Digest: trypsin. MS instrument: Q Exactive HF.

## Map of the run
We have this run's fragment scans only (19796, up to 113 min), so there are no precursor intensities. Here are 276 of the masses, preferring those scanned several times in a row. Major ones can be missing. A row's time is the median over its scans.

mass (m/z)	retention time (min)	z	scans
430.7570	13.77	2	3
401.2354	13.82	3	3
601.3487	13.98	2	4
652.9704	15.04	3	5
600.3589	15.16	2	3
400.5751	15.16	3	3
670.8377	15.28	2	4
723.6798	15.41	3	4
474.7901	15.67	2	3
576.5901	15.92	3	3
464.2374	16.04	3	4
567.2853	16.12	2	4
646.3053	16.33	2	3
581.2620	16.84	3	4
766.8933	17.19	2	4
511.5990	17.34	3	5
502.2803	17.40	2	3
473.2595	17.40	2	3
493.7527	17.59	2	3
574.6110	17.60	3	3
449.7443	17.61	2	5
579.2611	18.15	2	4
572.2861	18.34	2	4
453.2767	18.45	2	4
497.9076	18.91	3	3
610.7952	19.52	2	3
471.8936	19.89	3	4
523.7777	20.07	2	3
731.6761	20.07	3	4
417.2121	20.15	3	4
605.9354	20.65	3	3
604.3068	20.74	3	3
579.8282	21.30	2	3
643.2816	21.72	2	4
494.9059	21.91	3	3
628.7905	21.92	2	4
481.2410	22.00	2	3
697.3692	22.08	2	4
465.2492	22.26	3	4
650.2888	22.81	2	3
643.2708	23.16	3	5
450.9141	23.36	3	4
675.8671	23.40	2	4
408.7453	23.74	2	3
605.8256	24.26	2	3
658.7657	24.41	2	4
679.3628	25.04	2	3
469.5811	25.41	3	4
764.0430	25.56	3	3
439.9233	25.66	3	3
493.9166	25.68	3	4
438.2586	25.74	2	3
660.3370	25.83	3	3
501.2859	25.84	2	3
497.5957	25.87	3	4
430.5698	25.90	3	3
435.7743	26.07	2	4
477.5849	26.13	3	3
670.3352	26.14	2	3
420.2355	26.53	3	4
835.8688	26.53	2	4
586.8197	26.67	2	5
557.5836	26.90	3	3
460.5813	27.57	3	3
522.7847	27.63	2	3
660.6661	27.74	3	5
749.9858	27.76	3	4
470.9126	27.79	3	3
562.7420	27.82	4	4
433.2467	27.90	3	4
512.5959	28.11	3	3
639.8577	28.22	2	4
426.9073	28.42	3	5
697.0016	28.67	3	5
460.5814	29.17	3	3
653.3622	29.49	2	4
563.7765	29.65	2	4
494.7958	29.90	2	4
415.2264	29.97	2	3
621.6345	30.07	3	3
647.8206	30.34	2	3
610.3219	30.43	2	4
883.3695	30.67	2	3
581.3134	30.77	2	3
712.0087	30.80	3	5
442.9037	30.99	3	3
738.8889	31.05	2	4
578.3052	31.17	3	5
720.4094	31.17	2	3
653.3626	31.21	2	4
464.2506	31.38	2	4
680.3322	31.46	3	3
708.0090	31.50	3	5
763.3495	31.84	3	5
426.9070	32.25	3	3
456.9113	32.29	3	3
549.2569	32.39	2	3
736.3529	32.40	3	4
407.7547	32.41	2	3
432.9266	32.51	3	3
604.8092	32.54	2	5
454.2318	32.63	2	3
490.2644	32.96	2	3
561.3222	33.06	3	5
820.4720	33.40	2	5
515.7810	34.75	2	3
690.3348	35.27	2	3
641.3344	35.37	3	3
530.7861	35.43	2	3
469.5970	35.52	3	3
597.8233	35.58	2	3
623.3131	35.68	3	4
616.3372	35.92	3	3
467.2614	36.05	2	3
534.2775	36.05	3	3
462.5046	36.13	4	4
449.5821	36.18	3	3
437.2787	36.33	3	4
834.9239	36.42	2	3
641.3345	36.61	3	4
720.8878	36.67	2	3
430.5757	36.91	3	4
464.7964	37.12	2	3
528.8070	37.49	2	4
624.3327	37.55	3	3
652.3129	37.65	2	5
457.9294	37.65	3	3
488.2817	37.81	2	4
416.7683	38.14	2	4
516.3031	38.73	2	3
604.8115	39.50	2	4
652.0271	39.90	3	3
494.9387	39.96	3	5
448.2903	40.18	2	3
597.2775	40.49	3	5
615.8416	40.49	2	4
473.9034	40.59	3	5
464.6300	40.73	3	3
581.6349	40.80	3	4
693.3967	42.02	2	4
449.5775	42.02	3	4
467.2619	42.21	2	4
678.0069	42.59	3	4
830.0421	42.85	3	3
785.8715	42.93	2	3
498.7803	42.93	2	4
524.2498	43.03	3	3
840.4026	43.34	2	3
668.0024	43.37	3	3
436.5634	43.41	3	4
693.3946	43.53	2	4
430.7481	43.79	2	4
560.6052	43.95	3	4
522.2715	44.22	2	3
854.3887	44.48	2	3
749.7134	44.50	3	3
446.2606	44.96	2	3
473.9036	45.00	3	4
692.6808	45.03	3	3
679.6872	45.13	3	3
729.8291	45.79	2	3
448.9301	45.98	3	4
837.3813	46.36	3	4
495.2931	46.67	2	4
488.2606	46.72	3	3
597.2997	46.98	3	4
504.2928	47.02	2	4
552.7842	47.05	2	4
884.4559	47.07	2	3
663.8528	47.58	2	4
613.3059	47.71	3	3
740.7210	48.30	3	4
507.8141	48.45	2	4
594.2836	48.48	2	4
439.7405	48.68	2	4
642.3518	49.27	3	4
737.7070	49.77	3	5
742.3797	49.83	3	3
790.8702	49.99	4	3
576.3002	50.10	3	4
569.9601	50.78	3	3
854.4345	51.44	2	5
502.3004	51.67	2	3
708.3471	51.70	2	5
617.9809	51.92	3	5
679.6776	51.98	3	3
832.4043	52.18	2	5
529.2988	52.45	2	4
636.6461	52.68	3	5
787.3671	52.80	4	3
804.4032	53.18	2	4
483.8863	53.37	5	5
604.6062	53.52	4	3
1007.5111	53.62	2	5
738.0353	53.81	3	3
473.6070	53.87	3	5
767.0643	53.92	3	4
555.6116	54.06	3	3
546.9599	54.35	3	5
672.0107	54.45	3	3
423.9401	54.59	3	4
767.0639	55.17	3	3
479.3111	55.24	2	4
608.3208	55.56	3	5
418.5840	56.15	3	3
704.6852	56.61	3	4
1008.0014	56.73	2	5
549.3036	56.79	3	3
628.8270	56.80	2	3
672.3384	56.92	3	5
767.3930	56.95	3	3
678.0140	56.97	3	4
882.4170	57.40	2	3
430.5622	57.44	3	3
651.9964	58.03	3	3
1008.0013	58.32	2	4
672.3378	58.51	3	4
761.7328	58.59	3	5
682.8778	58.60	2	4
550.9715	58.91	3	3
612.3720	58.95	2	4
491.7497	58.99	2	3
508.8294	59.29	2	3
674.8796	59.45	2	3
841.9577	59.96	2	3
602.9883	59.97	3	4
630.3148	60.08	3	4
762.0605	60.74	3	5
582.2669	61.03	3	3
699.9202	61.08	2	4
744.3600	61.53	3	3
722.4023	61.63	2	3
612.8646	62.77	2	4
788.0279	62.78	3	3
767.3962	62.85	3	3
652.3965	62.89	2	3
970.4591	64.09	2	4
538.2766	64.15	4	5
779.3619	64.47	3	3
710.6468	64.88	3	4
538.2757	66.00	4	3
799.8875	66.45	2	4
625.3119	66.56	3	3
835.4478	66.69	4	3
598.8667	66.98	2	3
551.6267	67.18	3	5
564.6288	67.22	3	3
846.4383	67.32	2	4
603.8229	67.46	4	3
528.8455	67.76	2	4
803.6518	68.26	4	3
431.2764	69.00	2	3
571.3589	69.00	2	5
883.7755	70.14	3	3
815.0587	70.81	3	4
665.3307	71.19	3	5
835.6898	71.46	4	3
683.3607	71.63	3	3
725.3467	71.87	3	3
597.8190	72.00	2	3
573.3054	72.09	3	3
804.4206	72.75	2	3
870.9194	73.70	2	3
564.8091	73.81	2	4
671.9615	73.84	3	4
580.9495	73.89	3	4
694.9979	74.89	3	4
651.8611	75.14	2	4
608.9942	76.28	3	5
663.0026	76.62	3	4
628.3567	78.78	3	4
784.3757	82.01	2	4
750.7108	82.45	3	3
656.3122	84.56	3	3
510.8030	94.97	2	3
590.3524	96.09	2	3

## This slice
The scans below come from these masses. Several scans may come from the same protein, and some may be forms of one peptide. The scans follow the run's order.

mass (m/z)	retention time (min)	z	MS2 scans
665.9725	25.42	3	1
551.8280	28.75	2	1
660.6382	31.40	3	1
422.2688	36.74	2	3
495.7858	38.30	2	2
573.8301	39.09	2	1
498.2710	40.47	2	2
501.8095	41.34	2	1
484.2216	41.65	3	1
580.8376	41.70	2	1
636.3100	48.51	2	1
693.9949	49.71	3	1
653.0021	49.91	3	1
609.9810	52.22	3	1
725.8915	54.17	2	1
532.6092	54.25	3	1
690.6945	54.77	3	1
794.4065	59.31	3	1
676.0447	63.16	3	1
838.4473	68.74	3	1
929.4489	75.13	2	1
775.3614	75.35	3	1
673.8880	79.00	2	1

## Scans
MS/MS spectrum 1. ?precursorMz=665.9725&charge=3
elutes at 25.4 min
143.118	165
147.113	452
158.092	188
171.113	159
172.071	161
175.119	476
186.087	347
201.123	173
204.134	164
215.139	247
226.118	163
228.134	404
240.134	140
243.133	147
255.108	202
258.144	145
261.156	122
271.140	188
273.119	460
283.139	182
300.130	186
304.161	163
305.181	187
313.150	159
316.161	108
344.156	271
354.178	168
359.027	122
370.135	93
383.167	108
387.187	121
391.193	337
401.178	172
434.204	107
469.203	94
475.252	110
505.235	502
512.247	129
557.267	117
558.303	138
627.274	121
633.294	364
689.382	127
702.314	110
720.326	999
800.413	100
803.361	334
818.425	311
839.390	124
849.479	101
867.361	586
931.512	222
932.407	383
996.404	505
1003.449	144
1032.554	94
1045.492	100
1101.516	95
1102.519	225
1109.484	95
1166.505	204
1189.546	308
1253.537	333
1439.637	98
Fragment annotation: y(1) +R at 175.119 | y(2) +E at 304.161 | y(3) +S at 391.193 | y(4) +N at 505.235 | y(5) +Q at 633.294 | y(6) +S at 720.326 | y(7) +M[Oxidation] at 867.361 | y(8) +E at 996.404 | y(9) +L at 1109.484 | y(10) +G at 1166.505 | y(11) +S at 1253.537 | y(11)^2 at 627.274 | y(13) +SV at 1439.637 | b(3) +ASN at 273.119 | b(4) +A at 344.156 | b(5) +G at 401.178 | b(7) +GV at 557.267 | y(1)-NH3 at 158.092 | y(6)-H2O at 702.314 | y(7)-CH4SO at 803.361 | y(8)-CH4SO at 932.407 | y(9)-CH4SO at 1045.492 | y(11)-CH4SO at 1189.546 | b(3)-H2O at 255.108 | b(5)-H2O at 383.167 | a(4) at 316.161 | int. GL-CO at 143.118 | int. GL at 171.113 | int. NA at 186.087 | int. LE-CO at 215.139 | int. SGL-H2O at 240.134 | int. LE at 243.133 | int. SGL at 258.144 | int. NAGG at 300.130 | int. SGLE at 387.187
Top hit: ASNAGGVSVSGLEM[Oxidation]SQNSER
Confidence: almost certain, 99%

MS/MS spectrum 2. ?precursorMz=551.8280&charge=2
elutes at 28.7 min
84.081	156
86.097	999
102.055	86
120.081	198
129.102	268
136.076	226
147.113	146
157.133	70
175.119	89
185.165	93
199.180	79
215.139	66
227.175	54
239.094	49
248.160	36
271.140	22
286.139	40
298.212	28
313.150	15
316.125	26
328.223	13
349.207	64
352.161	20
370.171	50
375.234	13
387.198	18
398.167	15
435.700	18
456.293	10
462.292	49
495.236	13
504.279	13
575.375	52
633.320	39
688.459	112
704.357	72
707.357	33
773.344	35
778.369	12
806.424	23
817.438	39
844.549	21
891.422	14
Fragment annotation: y(1) +K at 147.113 | y(2) +T at 248.160 | y(3) +T at 349.207 | y(4) +I at 462.292 | y(5) +I at 575.375 | y(6) +I at 688.459 | y(8) +GV at 844.549 | b(4) at 316.125 | y(1)-H2O at 129.102 | b(5)-NH3 at 398.167 | int. II-CO at 199.180 | int. IT at 215.139 | int. II at 227.175 | int. NGV at 271.140 | int. IIT at 328.223 | K-NH3 immonium at 84.081 | L/I immonium at 86.097
Top hit: GSNGVIIITTK
Confidence: almost certain, 99%

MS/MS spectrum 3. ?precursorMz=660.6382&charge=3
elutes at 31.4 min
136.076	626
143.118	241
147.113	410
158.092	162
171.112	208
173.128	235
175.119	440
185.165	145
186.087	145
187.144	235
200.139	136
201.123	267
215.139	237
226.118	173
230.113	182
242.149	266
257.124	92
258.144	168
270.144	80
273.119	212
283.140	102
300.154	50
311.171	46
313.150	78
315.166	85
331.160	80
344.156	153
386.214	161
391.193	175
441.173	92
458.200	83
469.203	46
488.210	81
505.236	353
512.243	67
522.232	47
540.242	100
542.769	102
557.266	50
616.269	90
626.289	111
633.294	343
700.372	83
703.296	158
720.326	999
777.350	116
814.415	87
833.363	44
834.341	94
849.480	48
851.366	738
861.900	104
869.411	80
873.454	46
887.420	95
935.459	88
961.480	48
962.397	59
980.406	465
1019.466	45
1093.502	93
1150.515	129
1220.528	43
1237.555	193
Compared with scan 1, this peptide measures about 16.00 Da lighter. Shared peaks include scan 1's b(3), b(4), b(7), y(1), y(3), y(4), y(5) and y(6). Shifted by that mass: that scan's y(7) to 851.366, y(8) to 980.406, y(9) to 1093.502, y(10) to 1150.515, y(11) to 1237.555.
Fragment annotation: y(1) +R at 175.119 | y(3) +SE at 391.193 | y(4) +N at 505.236 | y(5) +Q at 633.294 | y(6) +S at 720.326 | y(7) +M at 851.366 | y(8) +E at 980.406 | y(9) +L at 1093.502 | y(10) +G at 1150.515 | y(11) +S at 1237.555 | b(3) +ASN at 273.119 | b(4) +A at 344.156 | b(6) +GG at 458.200 | b(7) +V at 557.266 | b(11) at 887.420 | y(1)-NH3 at 158.092 | y(4)-NH3 at 488.210 | y(5)-NH3 at 616.269 | y(6)-NH3 at 703.296 | y(7)-H2O at 833.363 | y(7)-NH3 at 834.341 | y(8)-H2O at 962.397 | y(11)-NH3 at 1220.528 | b(6)-NH3 at 441.173 | b(7)-NH3 at 540.242 | b(8)-H2O at 626.289 | b(11)-H2O at 869.411 | int. GL-CO at 143.118 | int. GL at 171.112 | int. NA at 186.087 | int. SGL at 258.144 | int. GLE at 300.154 | int. SVSG at 331.160
Top hit: ASNAGGVSVSGLEMSQNSER
Confidence: highly likely, 90%

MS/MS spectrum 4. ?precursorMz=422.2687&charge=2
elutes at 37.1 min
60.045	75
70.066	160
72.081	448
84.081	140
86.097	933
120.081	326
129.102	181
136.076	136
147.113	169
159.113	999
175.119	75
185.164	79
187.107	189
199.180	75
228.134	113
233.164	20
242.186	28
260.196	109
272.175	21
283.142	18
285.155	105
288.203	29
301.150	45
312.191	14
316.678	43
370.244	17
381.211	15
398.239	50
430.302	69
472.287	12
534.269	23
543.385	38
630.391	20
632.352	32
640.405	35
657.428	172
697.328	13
Fragment annotation: y(1) +K at 147.113 | y(2) +L at 260.196 | y(4) +GI at 430.302 | y(5) +L at 543.385 | y(6) +N at 657.428 | b(2) +SV at 187.107 | b(3) +N at 301.150 | y(1)-H2O at 129.102 | y(2)-H2O at 242.186 | y(6)-NH3 at 640.405 | b(3)-H2O at 283.142 | a(1) at 60.045 | a(2) at 159.113 | int. NL at 228.134 | int. NLG at 285.155 | int. NLGI at 398.239 | V immonium at 72.081 | K-NH3 immonium at 84.081 | L/I immonium at 86.097
Top hit: SVNLGILK
Confidence: almost certain, 99%

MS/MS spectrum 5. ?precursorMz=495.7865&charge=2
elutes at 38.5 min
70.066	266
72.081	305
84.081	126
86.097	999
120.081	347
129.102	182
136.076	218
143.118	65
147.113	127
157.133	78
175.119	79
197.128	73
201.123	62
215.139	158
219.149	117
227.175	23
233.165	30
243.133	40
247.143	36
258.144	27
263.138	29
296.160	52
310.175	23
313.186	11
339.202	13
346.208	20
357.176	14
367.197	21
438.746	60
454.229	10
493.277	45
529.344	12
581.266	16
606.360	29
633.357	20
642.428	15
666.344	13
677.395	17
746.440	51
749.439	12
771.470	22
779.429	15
Fragment annotation: y(1) +K at 147.113 | y(2) +Y at 310.175 | y(5) +QDI at 666.344 | y(6) +L at 779.429 | y(7)^2 +P at 438.746 | y(1)-H2O at 129.102 | int. PLQ at 339.202 | int. LQD at 357.176 | int. PLQD at 454.229 | P immonium at 70.066 | K-NH3 immonium at 84.081 | L/I immonium at 86.097 | Y immonium at 136.076
Top hit: LPLQDIYK isolated at M+1
Confidence: more likely than not, 80%

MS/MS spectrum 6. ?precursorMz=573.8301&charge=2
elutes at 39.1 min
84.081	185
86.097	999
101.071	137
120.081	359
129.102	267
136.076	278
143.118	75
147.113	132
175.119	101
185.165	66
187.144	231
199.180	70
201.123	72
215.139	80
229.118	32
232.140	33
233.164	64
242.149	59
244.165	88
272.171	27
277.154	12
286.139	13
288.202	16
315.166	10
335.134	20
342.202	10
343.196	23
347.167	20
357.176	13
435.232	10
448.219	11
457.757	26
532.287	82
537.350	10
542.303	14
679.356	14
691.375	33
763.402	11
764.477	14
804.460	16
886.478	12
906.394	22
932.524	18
Fragment annotation: y(1) +K at 147.113 | y(2) +P at 244.165 | y(6) at 691.375 | y(7) +L at 804.460 | y(8) +Q at 932.524 | b(2) +TI at 215.139 | b(3) +Q at 343.196 | y(1)-H2O at 129.102 | a(2) at 187.144 | int. IQ at 242.149 | int. GYN at 335.134 | int. LGYN at 448.219 | K-NH3 immonium at 84.081 | L/I immonium at 86.097 | Q immonium at 101.071 | Y immonium at 136.076
Top hit: TIQLGYNLPK
Confidence: highly likely, 85%
Other candidates: TIQLGYNIPK [less likely, 10%]
Mass alone cannot separate the I and L versions.
Probable second peptide in the scan: LARPVLGGSSTFPYPR, 3+, precursor 573.32. Ions: y(1) at 175.119 | y(2) at 272.171 | y(3) at 435.232 | y(4) at 532.287 | b(5) at 537.350 | y(5) at 679.356 | b(8) at 764.477

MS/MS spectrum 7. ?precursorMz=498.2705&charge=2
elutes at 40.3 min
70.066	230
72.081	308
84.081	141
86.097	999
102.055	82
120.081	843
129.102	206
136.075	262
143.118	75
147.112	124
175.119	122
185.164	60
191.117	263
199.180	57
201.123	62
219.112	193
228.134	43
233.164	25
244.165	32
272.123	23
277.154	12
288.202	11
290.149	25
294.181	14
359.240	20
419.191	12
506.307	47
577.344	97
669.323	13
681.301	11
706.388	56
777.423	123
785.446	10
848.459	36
Fragment annotation: y(1) +R at 175.119 | y(3) +LA at 359.240 | y(4) +F at 506.307 | y(5) +A at 577.344 | y(6) +E at 706.388 | y(7) +A at 777.423 | y(8) +A at 848.459 | b(2) +FA at 219.112 | b(3) +A at 290.149 | b(4) +E at 419.191 | a(2) at 191.117 | int. AAE at 272.123 | L/I immonium at 86.097 | E immonium at 102.055 | F immonium at 120.081
Top hit: FAAEAFLAR
Confidence: almost certain, 98%

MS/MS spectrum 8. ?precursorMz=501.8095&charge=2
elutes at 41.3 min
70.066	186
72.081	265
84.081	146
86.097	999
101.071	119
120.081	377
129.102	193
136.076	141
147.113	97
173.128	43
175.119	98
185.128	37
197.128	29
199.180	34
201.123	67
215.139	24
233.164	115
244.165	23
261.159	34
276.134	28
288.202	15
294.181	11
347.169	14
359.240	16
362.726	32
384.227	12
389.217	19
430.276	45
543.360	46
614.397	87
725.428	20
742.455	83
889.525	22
Fragment annotation: y(1) +R at 175.119 | y(3) +IA at 359.240 | y(4) +A at 430.276 | y(5) +I at 543.360 | y(6) +A at 614.397 | y(7) +Q at 742.455 | y(8) +F at 889.525 | b(2) +IF at 261.159 | b(3) +Q at 389.217 | y(7)-NH3 at 725.428 | a(2) at 233.164 | int. AI at 185.128 | int. FQ at 276.134 | int. FQA at 347.169 | L/I immonium at 86.097 | Q immonium at 101.071 | F immonium at 120.081
Top hit: IFQAIAIAR
Confidence: almost certain, 99%

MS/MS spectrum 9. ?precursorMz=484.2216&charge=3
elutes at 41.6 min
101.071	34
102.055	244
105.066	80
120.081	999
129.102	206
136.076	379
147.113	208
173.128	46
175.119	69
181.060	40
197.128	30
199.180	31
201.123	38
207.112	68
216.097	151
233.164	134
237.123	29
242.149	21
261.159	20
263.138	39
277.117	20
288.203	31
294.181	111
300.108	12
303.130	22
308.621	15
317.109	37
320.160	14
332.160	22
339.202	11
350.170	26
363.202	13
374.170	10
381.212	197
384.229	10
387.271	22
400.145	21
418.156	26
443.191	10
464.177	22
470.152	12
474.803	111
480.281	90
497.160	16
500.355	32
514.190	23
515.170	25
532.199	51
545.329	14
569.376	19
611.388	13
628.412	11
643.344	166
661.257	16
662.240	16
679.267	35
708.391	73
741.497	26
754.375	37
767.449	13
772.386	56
Fragment annotation: y(1) +K at 147.113 | y(2) +F at 294.181 | y(3) +S at 381.212 | y(4) +V at 480.281 | y(5) +Y at 643.344 | y(6) +E at 772.386 | b(2) +SQ at 216.097 | b(3) +S at 303.130 | b(4) +D at 418.156 | b(5) +N at 532.199 | b(6) +F at 679.267 | y(1)-H2O at 129.102 | y(3)-H2O at 363.202 | y(6)-H2O at 754.375 | b(4)-H2O at 400.145 | b(5)-H2O at 514.190 | b(5)-NH3 at 515.170 | b(6)-H2O at 661.257 | b(6)-NH3 at 662.240 | int. YV at 263.138 | int. FE at 277.117 | int. SDN at 317.109 | int. YVS-H2O at 332.160 | int. YVS at 350.170 | int. SDNF at 464.177 | Q immonium at 101.071 | E immonium at 102.055 | F immonium at 120.081 | Y immonium at 136.076
Top hit: SQSDNFEYVSFK
Confidence: almost certain, 99%

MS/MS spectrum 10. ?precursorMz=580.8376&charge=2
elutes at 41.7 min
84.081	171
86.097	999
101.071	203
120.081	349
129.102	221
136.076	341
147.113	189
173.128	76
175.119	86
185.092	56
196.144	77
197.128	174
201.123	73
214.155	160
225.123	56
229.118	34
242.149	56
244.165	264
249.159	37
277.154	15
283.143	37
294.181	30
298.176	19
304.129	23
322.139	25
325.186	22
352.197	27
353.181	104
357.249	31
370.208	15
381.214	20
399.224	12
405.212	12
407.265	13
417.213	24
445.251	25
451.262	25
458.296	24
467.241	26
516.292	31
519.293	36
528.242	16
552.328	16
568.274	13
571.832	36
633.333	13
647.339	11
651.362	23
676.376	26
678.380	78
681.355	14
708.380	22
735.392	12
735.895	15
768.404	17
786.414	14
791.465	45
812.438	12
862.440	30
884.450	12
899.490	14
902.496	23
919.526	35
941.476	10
Fragment annotation: y(1) +K at 147.113 | y(2) +P at 244.165 | y(3) +L at 357.249 | y(4) +T at 458.296 | y(6) +GY at 678.380 | y(7) +L at 791.465 | y(8) +Q at 919.526 | b(2) +QI at 242.149 | b(3) +Q at 370.208 | y(1)-H2O at 129.102 | y(8)-NH3 at 902.496 | y(8)-H2O^2 at 451.262 | b(2)-NH3 at 225.123 | b(3)-H2O at 352.197 | b(3)-NH3 at 353.181 | b(7)-H2O at 786.414 | b(8)-H2O at 899.490 | a(1) at 101.071 | a(2) at 214.155 | precursor-H2O^2 at 571.832 | int. GYT-H2O at 304.129 | int. GYT at 322.139 | K-NH3 immonium at 84.081 | L/I immonium at 86.097 | Y immonium at 136.076
Top hit: QIQLGYTLPK
Confidence: almost certain, 99%
Probable second peptide in the scan: RFYLAGNQEQEFLK, 3+, precursor 581.63. Ions: y(3) at 407.265 | b(3) at 467.241 | b(5) at 651.362 | b(6) at 708.380

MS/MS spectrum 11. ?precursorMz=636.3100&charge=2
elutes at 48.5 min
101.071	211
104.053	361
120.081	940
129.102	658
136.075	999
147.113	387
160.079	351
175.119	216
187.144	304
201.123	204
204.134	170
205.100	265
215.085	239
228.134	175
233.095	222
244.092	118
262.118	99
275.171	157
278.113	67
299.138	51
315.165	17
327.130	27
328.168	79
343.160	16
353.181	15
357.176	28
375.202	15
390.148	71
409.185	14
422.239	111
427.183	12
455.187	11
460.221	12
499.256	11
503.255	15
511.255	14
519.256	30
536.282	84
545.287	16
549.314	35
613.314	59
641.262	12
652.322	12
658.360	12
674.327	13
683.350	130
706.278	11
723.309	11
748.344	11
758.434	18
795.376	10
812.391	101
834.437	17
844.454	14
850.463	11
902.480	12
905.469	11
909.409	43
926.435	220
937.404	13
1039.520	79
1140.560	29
Fragment annotation: y(1) +K at 147.113 | y(2) +G at 204.134 | y(3) +A at 275.171 | y(4) +F at 422.239 | y(5) +N at 536.282 | y(6) +F at 683.350 | y(7) +E at 812.391 | y(8) +N at 926.435 | y(9) +I at 1039.520 | y(10) +T at 1140.560 | b(2) +MT at 233.095 | b(4) +IN at 460.221 | y(1)-H2O at 129.102 | y(5)-NH3 at 519.256 | y(8)-NH3 at 909.409 | y(9)-H2O^2 at 511.255 | b(2)-H2O at 215.085 | b(3)-H2O at 328.168 | a(2) at 205.100 | int. IN at 228.134 | int. NE at 244.092 | int. FN at 262.118 | int. INE at 357.176 | int. FNF at 409.185 | M immonium at 104.053 | F immonium at 120.081
Top hit: MTINEFNFAGK
Confidence: almost certain, 99%

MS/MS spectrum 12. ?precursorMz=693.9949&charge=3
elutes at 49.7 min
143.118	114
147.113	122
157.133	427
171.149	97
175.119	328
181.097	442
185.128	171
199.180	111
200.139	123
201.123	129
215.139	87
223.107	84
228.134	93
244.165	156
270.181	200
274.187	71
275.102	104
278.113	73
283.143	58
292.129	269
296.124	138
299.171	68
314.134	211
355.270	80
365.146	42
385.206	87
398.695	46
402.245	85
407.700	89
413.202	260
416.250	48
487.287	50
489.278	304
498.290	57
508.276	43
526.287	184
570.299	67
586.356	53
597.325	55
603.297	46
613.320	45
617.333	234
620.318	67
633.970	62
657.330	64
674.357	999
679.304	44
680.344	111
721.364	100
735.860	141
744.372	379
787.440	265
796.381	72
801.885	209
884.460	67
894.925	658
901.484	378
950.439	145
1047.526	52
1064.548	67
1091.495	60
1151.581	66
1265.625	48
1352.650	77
Fragment annotation: y(1) +R at 175.119 | y(8)^2 at 570.299 | y(10)^2 +GY at 680.344 | y(11)^2 +Q at 744.372 | y(12)^2 +D at 801.885 | y(13)^2 +W at 894.925 | b(2) +YQ at 292.129 | y(11)-NH3^2 at 735.860 | y(14)-NH3^2 at 950.439 | b(2)-NH3 at 275.102
Top hit: YQWDQGYFQQEIYRR
Confidence: highly likely, 90%

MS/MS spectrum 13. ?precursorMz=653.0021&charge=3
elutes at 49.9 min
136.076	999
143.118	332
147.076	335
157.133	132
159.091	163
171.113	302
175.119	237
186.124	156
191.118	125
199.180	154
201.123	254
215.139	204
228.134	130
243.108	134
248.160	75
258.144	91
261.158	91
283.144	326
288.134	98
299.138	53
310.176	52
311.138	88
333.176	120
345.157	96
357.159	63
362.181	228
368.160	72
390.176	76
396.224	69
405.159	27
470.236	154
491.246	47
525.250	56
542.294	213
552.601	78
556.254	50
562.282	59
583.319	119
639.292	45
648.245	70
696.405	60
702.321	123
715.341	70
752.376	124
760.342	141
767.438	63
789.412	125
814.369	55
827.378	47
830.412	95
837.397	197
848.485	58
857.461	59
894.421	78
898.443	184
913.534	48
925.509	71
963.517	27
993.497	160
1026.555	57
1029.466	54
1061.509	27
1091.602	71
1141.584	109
Fragment annotation: y(3) +GEK at 333.176 | y(4) +H at 470.236 | y(5) +I at 583.319 | y(6) +I at 696.405 | y(7) +A at 767.438 | y(9) +GT at 925.509 | y(10) +T at 1026.555 | y(11) +D at 1141.584 | y(13)^2 +C[Carbamidomethyl]Q at 715.341 | y(15)^2 +PF at 837.397 | b(2) +GI at 171.113 | y(2)-H2O at 258.144 | a(2) at 143.118 | int. PFC[Carbamidomethyl] at 405.159 | int. PFC[Carbamidomethyl]QD at 648.245
Top hit: GILPFC[Carbamidomethyl]QDTGTAIIHGEK
Confidence: almost certain, 99%

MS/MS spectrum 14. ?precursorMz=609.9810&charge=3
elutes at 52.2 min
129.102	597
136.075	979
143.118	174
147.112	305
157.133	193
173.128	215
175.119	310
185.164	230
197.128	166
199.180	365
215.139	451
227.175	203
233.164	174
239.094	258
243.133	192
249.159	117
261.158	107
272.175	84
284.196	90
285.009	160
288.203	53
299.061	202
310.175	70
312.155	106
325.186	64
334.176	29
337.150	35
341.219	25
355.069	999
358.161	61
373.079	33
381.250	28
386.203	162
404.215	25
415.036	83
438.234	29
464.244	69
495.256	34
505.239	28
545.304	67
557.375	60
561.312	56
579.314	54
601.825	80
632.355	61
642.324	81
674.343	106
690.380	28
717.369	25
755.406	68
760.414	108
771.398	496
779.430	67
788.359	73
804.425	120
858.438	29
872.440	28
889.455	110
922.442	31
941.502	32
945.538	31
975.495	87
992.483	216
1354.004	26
Fragment annotation: y(1) +R at 175.119 | y(2) +L at 288.203 | y(4) +EQ at 545.304 | y(5) +E at 674.343 | y(6) +P at 771.398 | y(6)^2 at 386.203 | y(8) +GI at 941.502 | y(15)^2 at 804.425 | b(5) at 505.239 | b(8) +PDA at 788.359 | int. NLP at 325.186 | int. AVGI at 341.219 | Y immonium at 136.075
Top hit: YGGNLPDAVGIPEEQLR
Confidence: almost certain, 99%

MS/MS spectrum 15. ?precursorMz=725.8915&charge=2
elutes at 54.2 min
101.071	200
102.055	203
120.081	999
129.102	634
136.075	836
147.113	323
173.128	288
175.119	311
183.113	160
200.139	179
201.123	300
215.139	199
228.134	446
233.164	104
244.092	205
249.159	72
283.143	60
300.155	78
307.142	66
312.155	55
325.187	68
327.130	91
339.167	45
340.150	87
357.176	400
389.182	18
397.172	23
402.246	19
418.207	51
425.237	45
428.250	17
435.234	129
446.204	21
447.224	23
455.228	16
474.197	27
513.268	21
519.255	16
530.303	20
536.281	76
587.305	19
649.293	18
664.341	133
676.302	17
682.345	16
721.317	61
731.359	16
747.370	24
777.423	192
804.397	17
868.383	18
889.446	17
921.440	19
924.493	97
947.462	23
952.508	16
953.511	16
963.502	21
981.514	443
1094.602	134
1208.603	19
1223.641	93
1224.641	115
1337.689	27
Fragment annotation: y(1) +R at 175.119 | y(3) +PY at 435.234 | y(4) +T at 536.281 | y(5) +Q at 664.341 | y(6) +I at 777.423 | y(7) +F at 924.493 | y(8) +G at 981.514 | y(9) +L at 1094.602 | y(10) +E at 1223.641 | y(11) +N at 1337.689 | b(2) +IN at 228.134 | b(3) +E at 357.176 | y(3)-NH3 at 418.207 | y(4)-NH3 at 519.255 | y(8)-H2O at 963.502 | b(3)-H2O at 339.167 | b(3)-NH3 at 340.150 | a(2) at 200.139 | int. NE at 244.092 | int. ELG at 300.155 | int. ELGF at 447.224 | Q immonium at 101.071 | E immonium at 102.055 | F immonium at 120.081 | Y immonium at 136.075 | y(10)+i at 1224.641
Top hit: INELGFIQTPYR
Confidence: almost certain, 99%

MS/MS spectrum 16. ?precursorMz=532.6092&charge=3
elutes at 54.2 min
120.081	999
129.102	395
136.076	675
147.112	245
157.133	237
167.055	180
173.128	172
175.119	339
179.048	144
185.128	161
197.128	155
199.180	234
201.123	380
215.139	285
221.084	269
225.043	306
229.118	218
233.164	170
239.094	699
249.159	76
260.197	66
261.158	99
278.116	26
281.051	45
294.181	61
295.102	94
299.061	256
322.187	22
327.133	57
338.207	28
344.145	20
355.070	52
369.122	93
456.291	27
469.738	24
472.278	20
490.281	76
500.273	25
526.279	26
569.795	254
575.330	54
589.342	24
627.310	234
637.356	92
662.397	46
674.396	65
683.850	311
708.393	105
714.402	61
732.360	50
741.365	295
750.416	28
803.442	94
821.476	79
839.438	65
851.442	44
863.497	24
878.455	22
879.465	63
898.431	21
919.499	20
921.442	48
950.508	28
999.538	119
Fragment annotation: y(1) +R at 175.119 | y(6) at 851.442 | y(7)^2 +S at 469.738 | y(8)^2 +L at 526.279 | y(9)^2 +S at 569.795 | y(10)^2 +D at 627.310 | y(11)^2 +L at 683.850 | y(12)^2 +D at 741.365 | b(2) +ID at 229.118 | y(7)-NH3 at 921.442 | y(12)-H2O^2 at 732.360 | a(2) at 201.123 | int. DLD at 344.145 | Y immonium at 136.076
Top hit: IDLDSLSYELRDR isolated at M+1
Confidence: almost certain, 99%

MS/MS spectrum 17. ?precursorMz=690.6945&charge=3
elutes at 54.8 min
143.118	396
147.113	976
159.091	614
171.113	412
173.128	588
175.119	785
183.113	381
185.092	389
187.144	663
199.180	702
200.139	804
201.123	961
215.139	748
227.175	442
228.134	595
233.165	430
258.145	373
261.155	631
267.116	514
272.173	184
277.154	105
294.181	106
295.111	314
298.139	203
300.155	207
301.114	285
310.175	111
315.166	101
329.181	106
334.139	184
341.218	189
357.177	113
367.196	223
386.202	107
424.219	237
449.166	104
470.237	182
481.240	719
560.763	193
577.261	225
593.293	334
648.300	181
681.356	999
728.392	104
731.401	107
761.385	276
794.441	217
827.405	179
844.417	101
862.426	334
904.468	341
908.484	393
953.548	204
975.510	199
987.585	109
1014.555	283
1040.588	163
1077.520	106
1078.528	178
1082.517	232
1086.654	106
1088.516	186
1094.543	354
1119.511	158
Fragment annotation: y(1) +K at 147.113 | y(2) +N at 261.155 | y(3) +Y at 424.219 | y(4) +G at 481.240 | y(6) +SI at 681.356 | y(7) +I at 794.441 | y(8) +N at 908.484 | y(10) +GE at 1094.543 | b(2) +AK at 200.139 | b(3) +D at 315.166 | b(5) +FD at 577.261 | b(6) +A at 648.300 | b(7) +I at 761.385 | b(8) +T at 862.426 | b(9) +I at 975.510 | y(10)-NH3 at 1077.520 | b(2)-NH3 at 183.113 | b(3)-NH3 at 298.139 | b(8)-H2O at 844.417 | int. SIG at 258.145 | int. DAI at 300.155 | int. GEN at 301.114 | int. FDA at 334.139 | int. ENI at 357.177 | int. DFDA at 449.166 | y(10)-NH3+i at 1078.528
Top hit: AKDFDAITIGENISIGYNK isolated at M+1
Confidence: almost certain, 99%

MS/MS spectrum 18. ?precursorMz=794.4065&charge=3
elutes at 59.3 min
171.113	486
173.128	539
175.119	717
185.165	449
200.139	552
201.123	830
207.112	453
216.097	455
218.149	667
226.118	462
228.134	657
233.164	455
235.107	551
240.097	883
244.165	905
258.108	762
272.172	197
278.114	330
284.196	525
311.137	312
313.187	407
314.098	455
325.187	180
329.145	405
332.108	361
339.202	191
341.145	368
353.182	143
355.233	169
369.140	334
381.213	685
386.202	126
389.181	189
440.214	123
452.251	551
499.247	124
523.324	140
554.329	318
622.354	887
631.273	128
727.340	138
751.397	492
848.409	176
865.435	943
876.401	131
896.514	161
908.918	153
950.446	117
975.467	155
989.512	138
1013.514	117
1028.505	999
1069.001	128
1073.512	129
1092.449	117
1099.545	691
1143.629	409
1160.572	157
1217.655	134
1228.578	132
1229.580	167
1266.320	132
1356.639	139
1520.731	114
Fragment annotation: y(2) +AK at 218.149 | y(3) +Y at 381.213 | y(4) +A at 452.251 | y(6) +GL at 622.354 | y(7) +E at 751.397 | y(8) +N at 865.435 | y(9) +Y at 1028.505 | y(10) +A at 1099.545 | y(11) +E at 1228.578 | y(12) +Q at 1356.639 | b(2) +LG at 171.113 | b(3) +I at 284.196 | b(4) +A at 355.233 | b(6) +AQ at 554.329 | b(10) at 896.514 | y(2)-H2O at 200.139 | y(2)-NH3 at 201.123 | y(8)-NH3 at 848.409 | int. QEA-H2O at 311.137 | int. GIAA at 313.187 | int. QEA at 329.145 | int. AQSV at 386.202 | y(11)+i at 1229.580
Top hit: LGIAAQSVGVEQEAYNEGLAYAK
Confidence: almost certain, 99%

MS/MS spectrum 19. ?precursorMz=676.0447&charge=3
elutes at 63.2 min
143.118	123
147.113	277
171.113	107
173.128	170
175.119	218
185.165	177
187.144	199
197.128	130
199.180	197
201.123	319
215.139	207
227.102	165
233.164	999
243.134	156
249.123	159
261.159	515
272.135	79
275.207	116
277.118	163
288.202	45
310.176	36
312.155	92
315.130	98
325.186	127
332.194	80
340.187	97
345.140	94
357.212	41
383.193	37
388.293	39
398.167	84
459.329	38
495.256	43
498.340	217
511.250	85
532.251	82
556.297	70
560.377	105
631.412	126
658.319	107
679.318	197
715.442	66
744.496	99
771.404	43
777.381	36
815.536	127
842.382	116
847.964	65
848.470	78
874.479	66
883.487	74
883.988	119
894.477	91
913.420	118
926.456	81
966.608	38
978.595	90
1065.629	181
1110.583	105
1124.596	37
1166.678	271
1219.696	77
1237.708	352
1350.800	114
Fragment annotation: y(1) +K at 147.113 | y(2) +K at 275.207 | y(3) +I at 388.293 | y(4) +A at 459.329 | y(5) +T at 560.377 | y(6) +A at 631.412 | y(7) +L at 744.496 | y(8) +A at 815.536 | y(9) +Y at 978.595 | y(10) +S at 1065.629 | y(11) +T at 1166.678 | y(12) +A at 1237.708 | y(13) +L at 1350.800 | y(17)^2 at 847.964 | y(18)^2 +A at 883.487 | b(2) +LF at 261.159 | b(3) +A at 332.194 | y(12)-H2O at 1219.696 | y(18)-H2O^2 at 874.479 | b(7)-H2O at 658.319 | b(8)-H2O at 771.404 | a(2) at 233.164 | int. TL-CO at 187.144 | int. TL-H2O at 197.128 | int. TL at 215.139 | int. AGAD at 315.130 | int. GADT at 345.140 | int. ALAT at 357.212 | y(17)^2+i at 848.470 | y(18)^2+i at 883.988
Top hit: LFAGADTLATSYALATAIKK
Confidence: almost certain, 99%

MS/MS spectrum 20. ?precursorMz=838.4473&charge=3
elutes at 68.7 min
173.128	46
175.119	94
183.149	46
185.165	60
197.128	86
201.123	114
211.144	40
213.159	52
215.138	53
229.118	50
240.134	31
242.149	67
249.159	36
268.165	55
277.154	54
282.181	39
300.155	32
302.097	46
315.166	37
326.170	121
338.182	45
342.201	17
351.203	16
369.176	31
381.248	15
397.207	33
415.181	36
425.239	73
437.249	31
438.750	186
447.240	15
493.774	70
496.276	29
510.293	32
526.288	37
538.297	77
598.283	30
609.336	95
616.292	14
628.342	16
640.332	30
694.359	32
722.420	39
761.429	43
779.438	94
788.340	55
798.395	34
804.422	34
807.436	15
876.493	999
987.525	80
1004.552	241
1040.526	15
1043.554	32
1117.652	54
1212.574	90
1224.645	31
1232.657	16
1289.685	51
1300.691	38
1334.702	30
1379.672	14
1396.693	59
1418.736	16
Fragment annotation: y(1) +R at 175.119 | y(2) +Y at 338.182 | y(3) +V at 437.249 | y(4) +T at 538.297 | y(5) +A at 609.336 | y(6) +L at 722.420 | y(7) +G at 779.438 | y(8) +P at 876.493 | y(8)^2 at 438.750 | y(9) +Q at 1004.552 | y(11) +DI at 1232.657 | y(12) +G at 1289.685 | y(13) +E at 1418.736 | b(3) +ALP at 282.181 | b(4) +V at 381.248 | b(5) +E at 510.293 | b(12) at 1224.645 | b(14) +GD at 1396.693 | y(7)-H2O at 761.429 | y(9)-NH3 at 987.525 | y(9)-H2O^2 at 493.774 | b(14)-NH3 at 1379.672 | int. VT-CO at 173.128 | int. LP-CO at 183.149 | int. PV at 197.128 | int. VT at 201.123 | int. LP at 211.144 | int. TL at 215.138 | int. VE at 229.118 | int. IQ at 242.149 | int. PGL at 268.165 | int. LEG at 300.155 | int. EGD at 302.097 | int. VTN at 315.166 | int. PVE at 326.170 | int. LEGD at 415.181 | int. PVEV at 425.239 | int. PVEVT at 526.288 | int. PVEVTN at 640.332
Top hit: ALPVEVTNGTLEGDIQPGLATVYR
Confidence: almost certain, 99%

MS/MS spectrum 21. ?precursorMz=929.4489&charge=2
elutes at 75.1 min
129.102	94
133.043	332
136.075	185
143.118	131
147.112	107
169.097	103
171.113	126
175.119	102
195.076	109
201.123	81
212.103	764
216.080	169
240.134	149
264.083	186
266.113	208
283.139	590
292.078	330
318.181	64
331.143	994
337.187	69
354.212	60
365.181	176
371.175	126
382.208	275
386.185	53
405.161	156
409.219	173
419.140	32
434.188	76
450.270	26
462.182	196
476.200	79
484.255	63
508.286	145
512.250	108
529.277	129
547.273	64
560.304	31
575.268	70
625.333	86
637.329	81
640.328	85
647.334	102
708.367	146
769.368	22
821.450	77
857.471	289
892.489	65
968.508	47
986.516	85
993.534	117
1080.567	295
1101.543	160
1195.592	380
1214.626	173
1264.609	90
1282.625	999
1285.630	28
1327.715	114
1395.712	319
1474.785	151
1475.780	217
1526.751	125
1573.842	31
Fragment annotation: y(1) +R at 175.119 | y(3) +FS at 409.219 | y(4) +V at 508.286 | y(5) +E at 637.329 | y(6) +A at 708.367 | b(2) +AV at 171.113 | b(3) +C[Carbamidomethyl] at 331.143 | b(4) +M at 462.182 | b(5) +I at 575.268 | a(2) at 143.118 | a(4) at 434.188 | a(5) at 547.273 | C(cam) immonium at 133.043
Top hit: AVC[Carbamidomethyl]MISNSTSVAEVFSR
Confidence: highly likely, 95%

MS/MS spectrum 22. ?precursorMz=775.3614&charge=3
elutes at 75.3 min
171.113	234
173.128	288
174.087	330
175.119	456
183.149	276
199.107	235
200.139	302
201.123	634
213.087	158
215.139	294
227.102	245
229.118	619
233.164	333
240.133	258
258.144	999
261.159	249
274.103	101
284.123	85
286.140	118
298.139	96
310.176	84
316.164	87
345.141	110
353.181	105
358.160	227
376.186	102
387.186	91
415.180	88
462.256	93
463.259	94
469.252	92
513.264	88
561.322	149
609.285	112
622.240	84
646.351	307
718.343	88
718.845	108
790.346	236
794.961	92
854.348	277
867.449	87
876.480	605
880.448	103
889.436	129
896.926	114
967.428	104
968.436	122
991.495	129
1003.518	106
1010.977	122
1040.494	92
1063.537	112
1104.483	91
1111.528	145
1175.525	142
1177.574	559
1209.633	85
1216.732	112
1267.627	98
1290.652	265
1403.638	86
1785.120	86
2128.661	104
Fragment annotation: y(1) +R at 175.119 | y(8) at 854.348 | y(9) +I at 967.428 | y(10) +H at 1104.483 | y(11) +A at 1175.525 | y(13)^2 +FI at 718.343 | y(16)^2 +EDL at 896.926 | y(18)^2 +DL at 1010.977 | y(8)-CH4SO at 790.346 | y(10)-CH4SO at 1040.494 | y(11)-CH4SO at 1111.528 | a(2) at 174.087 | y(13)^2+i at 718.845 | y(9)+i at 968.436
Top hit: NSTDLEDLFIAHISGM[Oxidation]DAMAR isolated at M+1
Confidence: about even, 55%
Other candidates: NSTDLEDLFIAHISGMDAM[Oxidation]AR isolated at M+1 [less likely, 30%]
The site of the modification is ambiguous.

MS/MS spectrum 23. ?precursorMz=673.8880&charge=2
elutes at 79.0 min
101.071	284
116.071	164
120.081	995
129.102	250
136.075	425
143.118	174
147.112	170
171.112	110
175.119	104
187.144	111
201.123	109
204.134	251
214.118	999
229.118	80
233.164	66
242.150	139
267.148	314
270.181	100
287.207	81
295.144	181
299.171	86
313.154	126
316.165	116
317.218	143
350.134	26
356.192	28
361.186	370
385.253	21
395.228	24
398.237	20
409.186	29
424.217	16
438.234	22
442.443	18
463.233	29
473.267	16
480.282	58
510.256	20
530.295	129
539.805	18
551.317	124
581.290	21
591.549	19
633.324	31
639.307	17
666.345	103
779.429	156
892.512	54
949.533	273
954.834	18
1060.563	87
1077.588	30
Fragment annotation: y(1) +K at 147.112 | y(2) +G at 204.134 | y(3) +L at 317.218 | y(4) +Y at 480.282 | y(5) +A at 551.317 | y(6) +D at 666.345 | y(7) +L at 779.429 | y(8) +I at 892.512 | y(9) +G at 949.533 | y(10) +Q at 1077.588 | b(3) +VGL at 270.181 | b(4) +Q at 398.237 | y(10)-NH3 at 1060.563 | y(10)-H2O^2 at 530.295 | b(5)-NH3 at 438.234 | a(2) at 129.102 | int. GLQ at 299.171 | int. DAY at 350.134 | int. GLQG at 356.192 | Q immonium at 101.071 | Y immonium at 136.075
Top hit: VGLQGILDAYLGK
Confidence: almost certain, 99%

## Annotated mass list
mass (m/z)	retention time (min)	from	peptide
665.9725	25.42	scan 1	ASNAGGVSVSGLEM[Oxidation]SQNSER
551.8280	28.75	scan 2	GSNGVIIITTK
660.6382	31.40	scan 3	ASNAGGVSVSGLEMSQNSER
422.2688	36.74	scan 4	SVNLGILK
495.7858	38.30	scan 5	LPLQDIYK isolated at M+1 (uncertain)
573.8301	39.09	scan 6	TIQLGYNLPK
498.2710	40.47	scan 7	FAAEAFLAR
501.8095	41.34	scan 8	IFQAIAIAR
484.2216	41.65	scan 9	SQSDNFEYVSFK
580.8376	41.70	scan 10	QIQLGYTLPK
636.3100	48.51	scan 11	MTINEFNFAGK
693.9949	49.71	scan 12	YQWDQGYFQQEIYRR
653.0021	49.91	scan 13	GILPFC[Carbamidomethyl]QDTGTAIIHGEK
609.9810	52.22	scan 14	YGGNLPDAVGIPEEQLR
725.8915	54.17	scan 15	INELGFIQTPYR
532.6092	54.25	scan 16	IDLDSLSYELRDR isolated at M+1
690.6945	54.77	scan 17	AKDFDAITIGENISIGYNK isolated at M+1
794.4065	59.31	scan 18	LGIAAQSVGVEQEAYNEGLAYAK
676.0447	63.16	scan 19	LFAGADTLATSYALATAIKK
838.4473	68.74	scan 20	ALPVEVTNGTLEGDIQPGLATVYR
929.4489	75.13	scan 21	AVC[Carbamidomethyl]MISNSTSVAEVFSR
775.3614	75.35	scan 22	NSTDLEDLFIAHISGM[Oxidation]DAMAR isolated at M+1 (site uncertain)
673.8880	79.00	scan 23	VGLQGILDAYLGK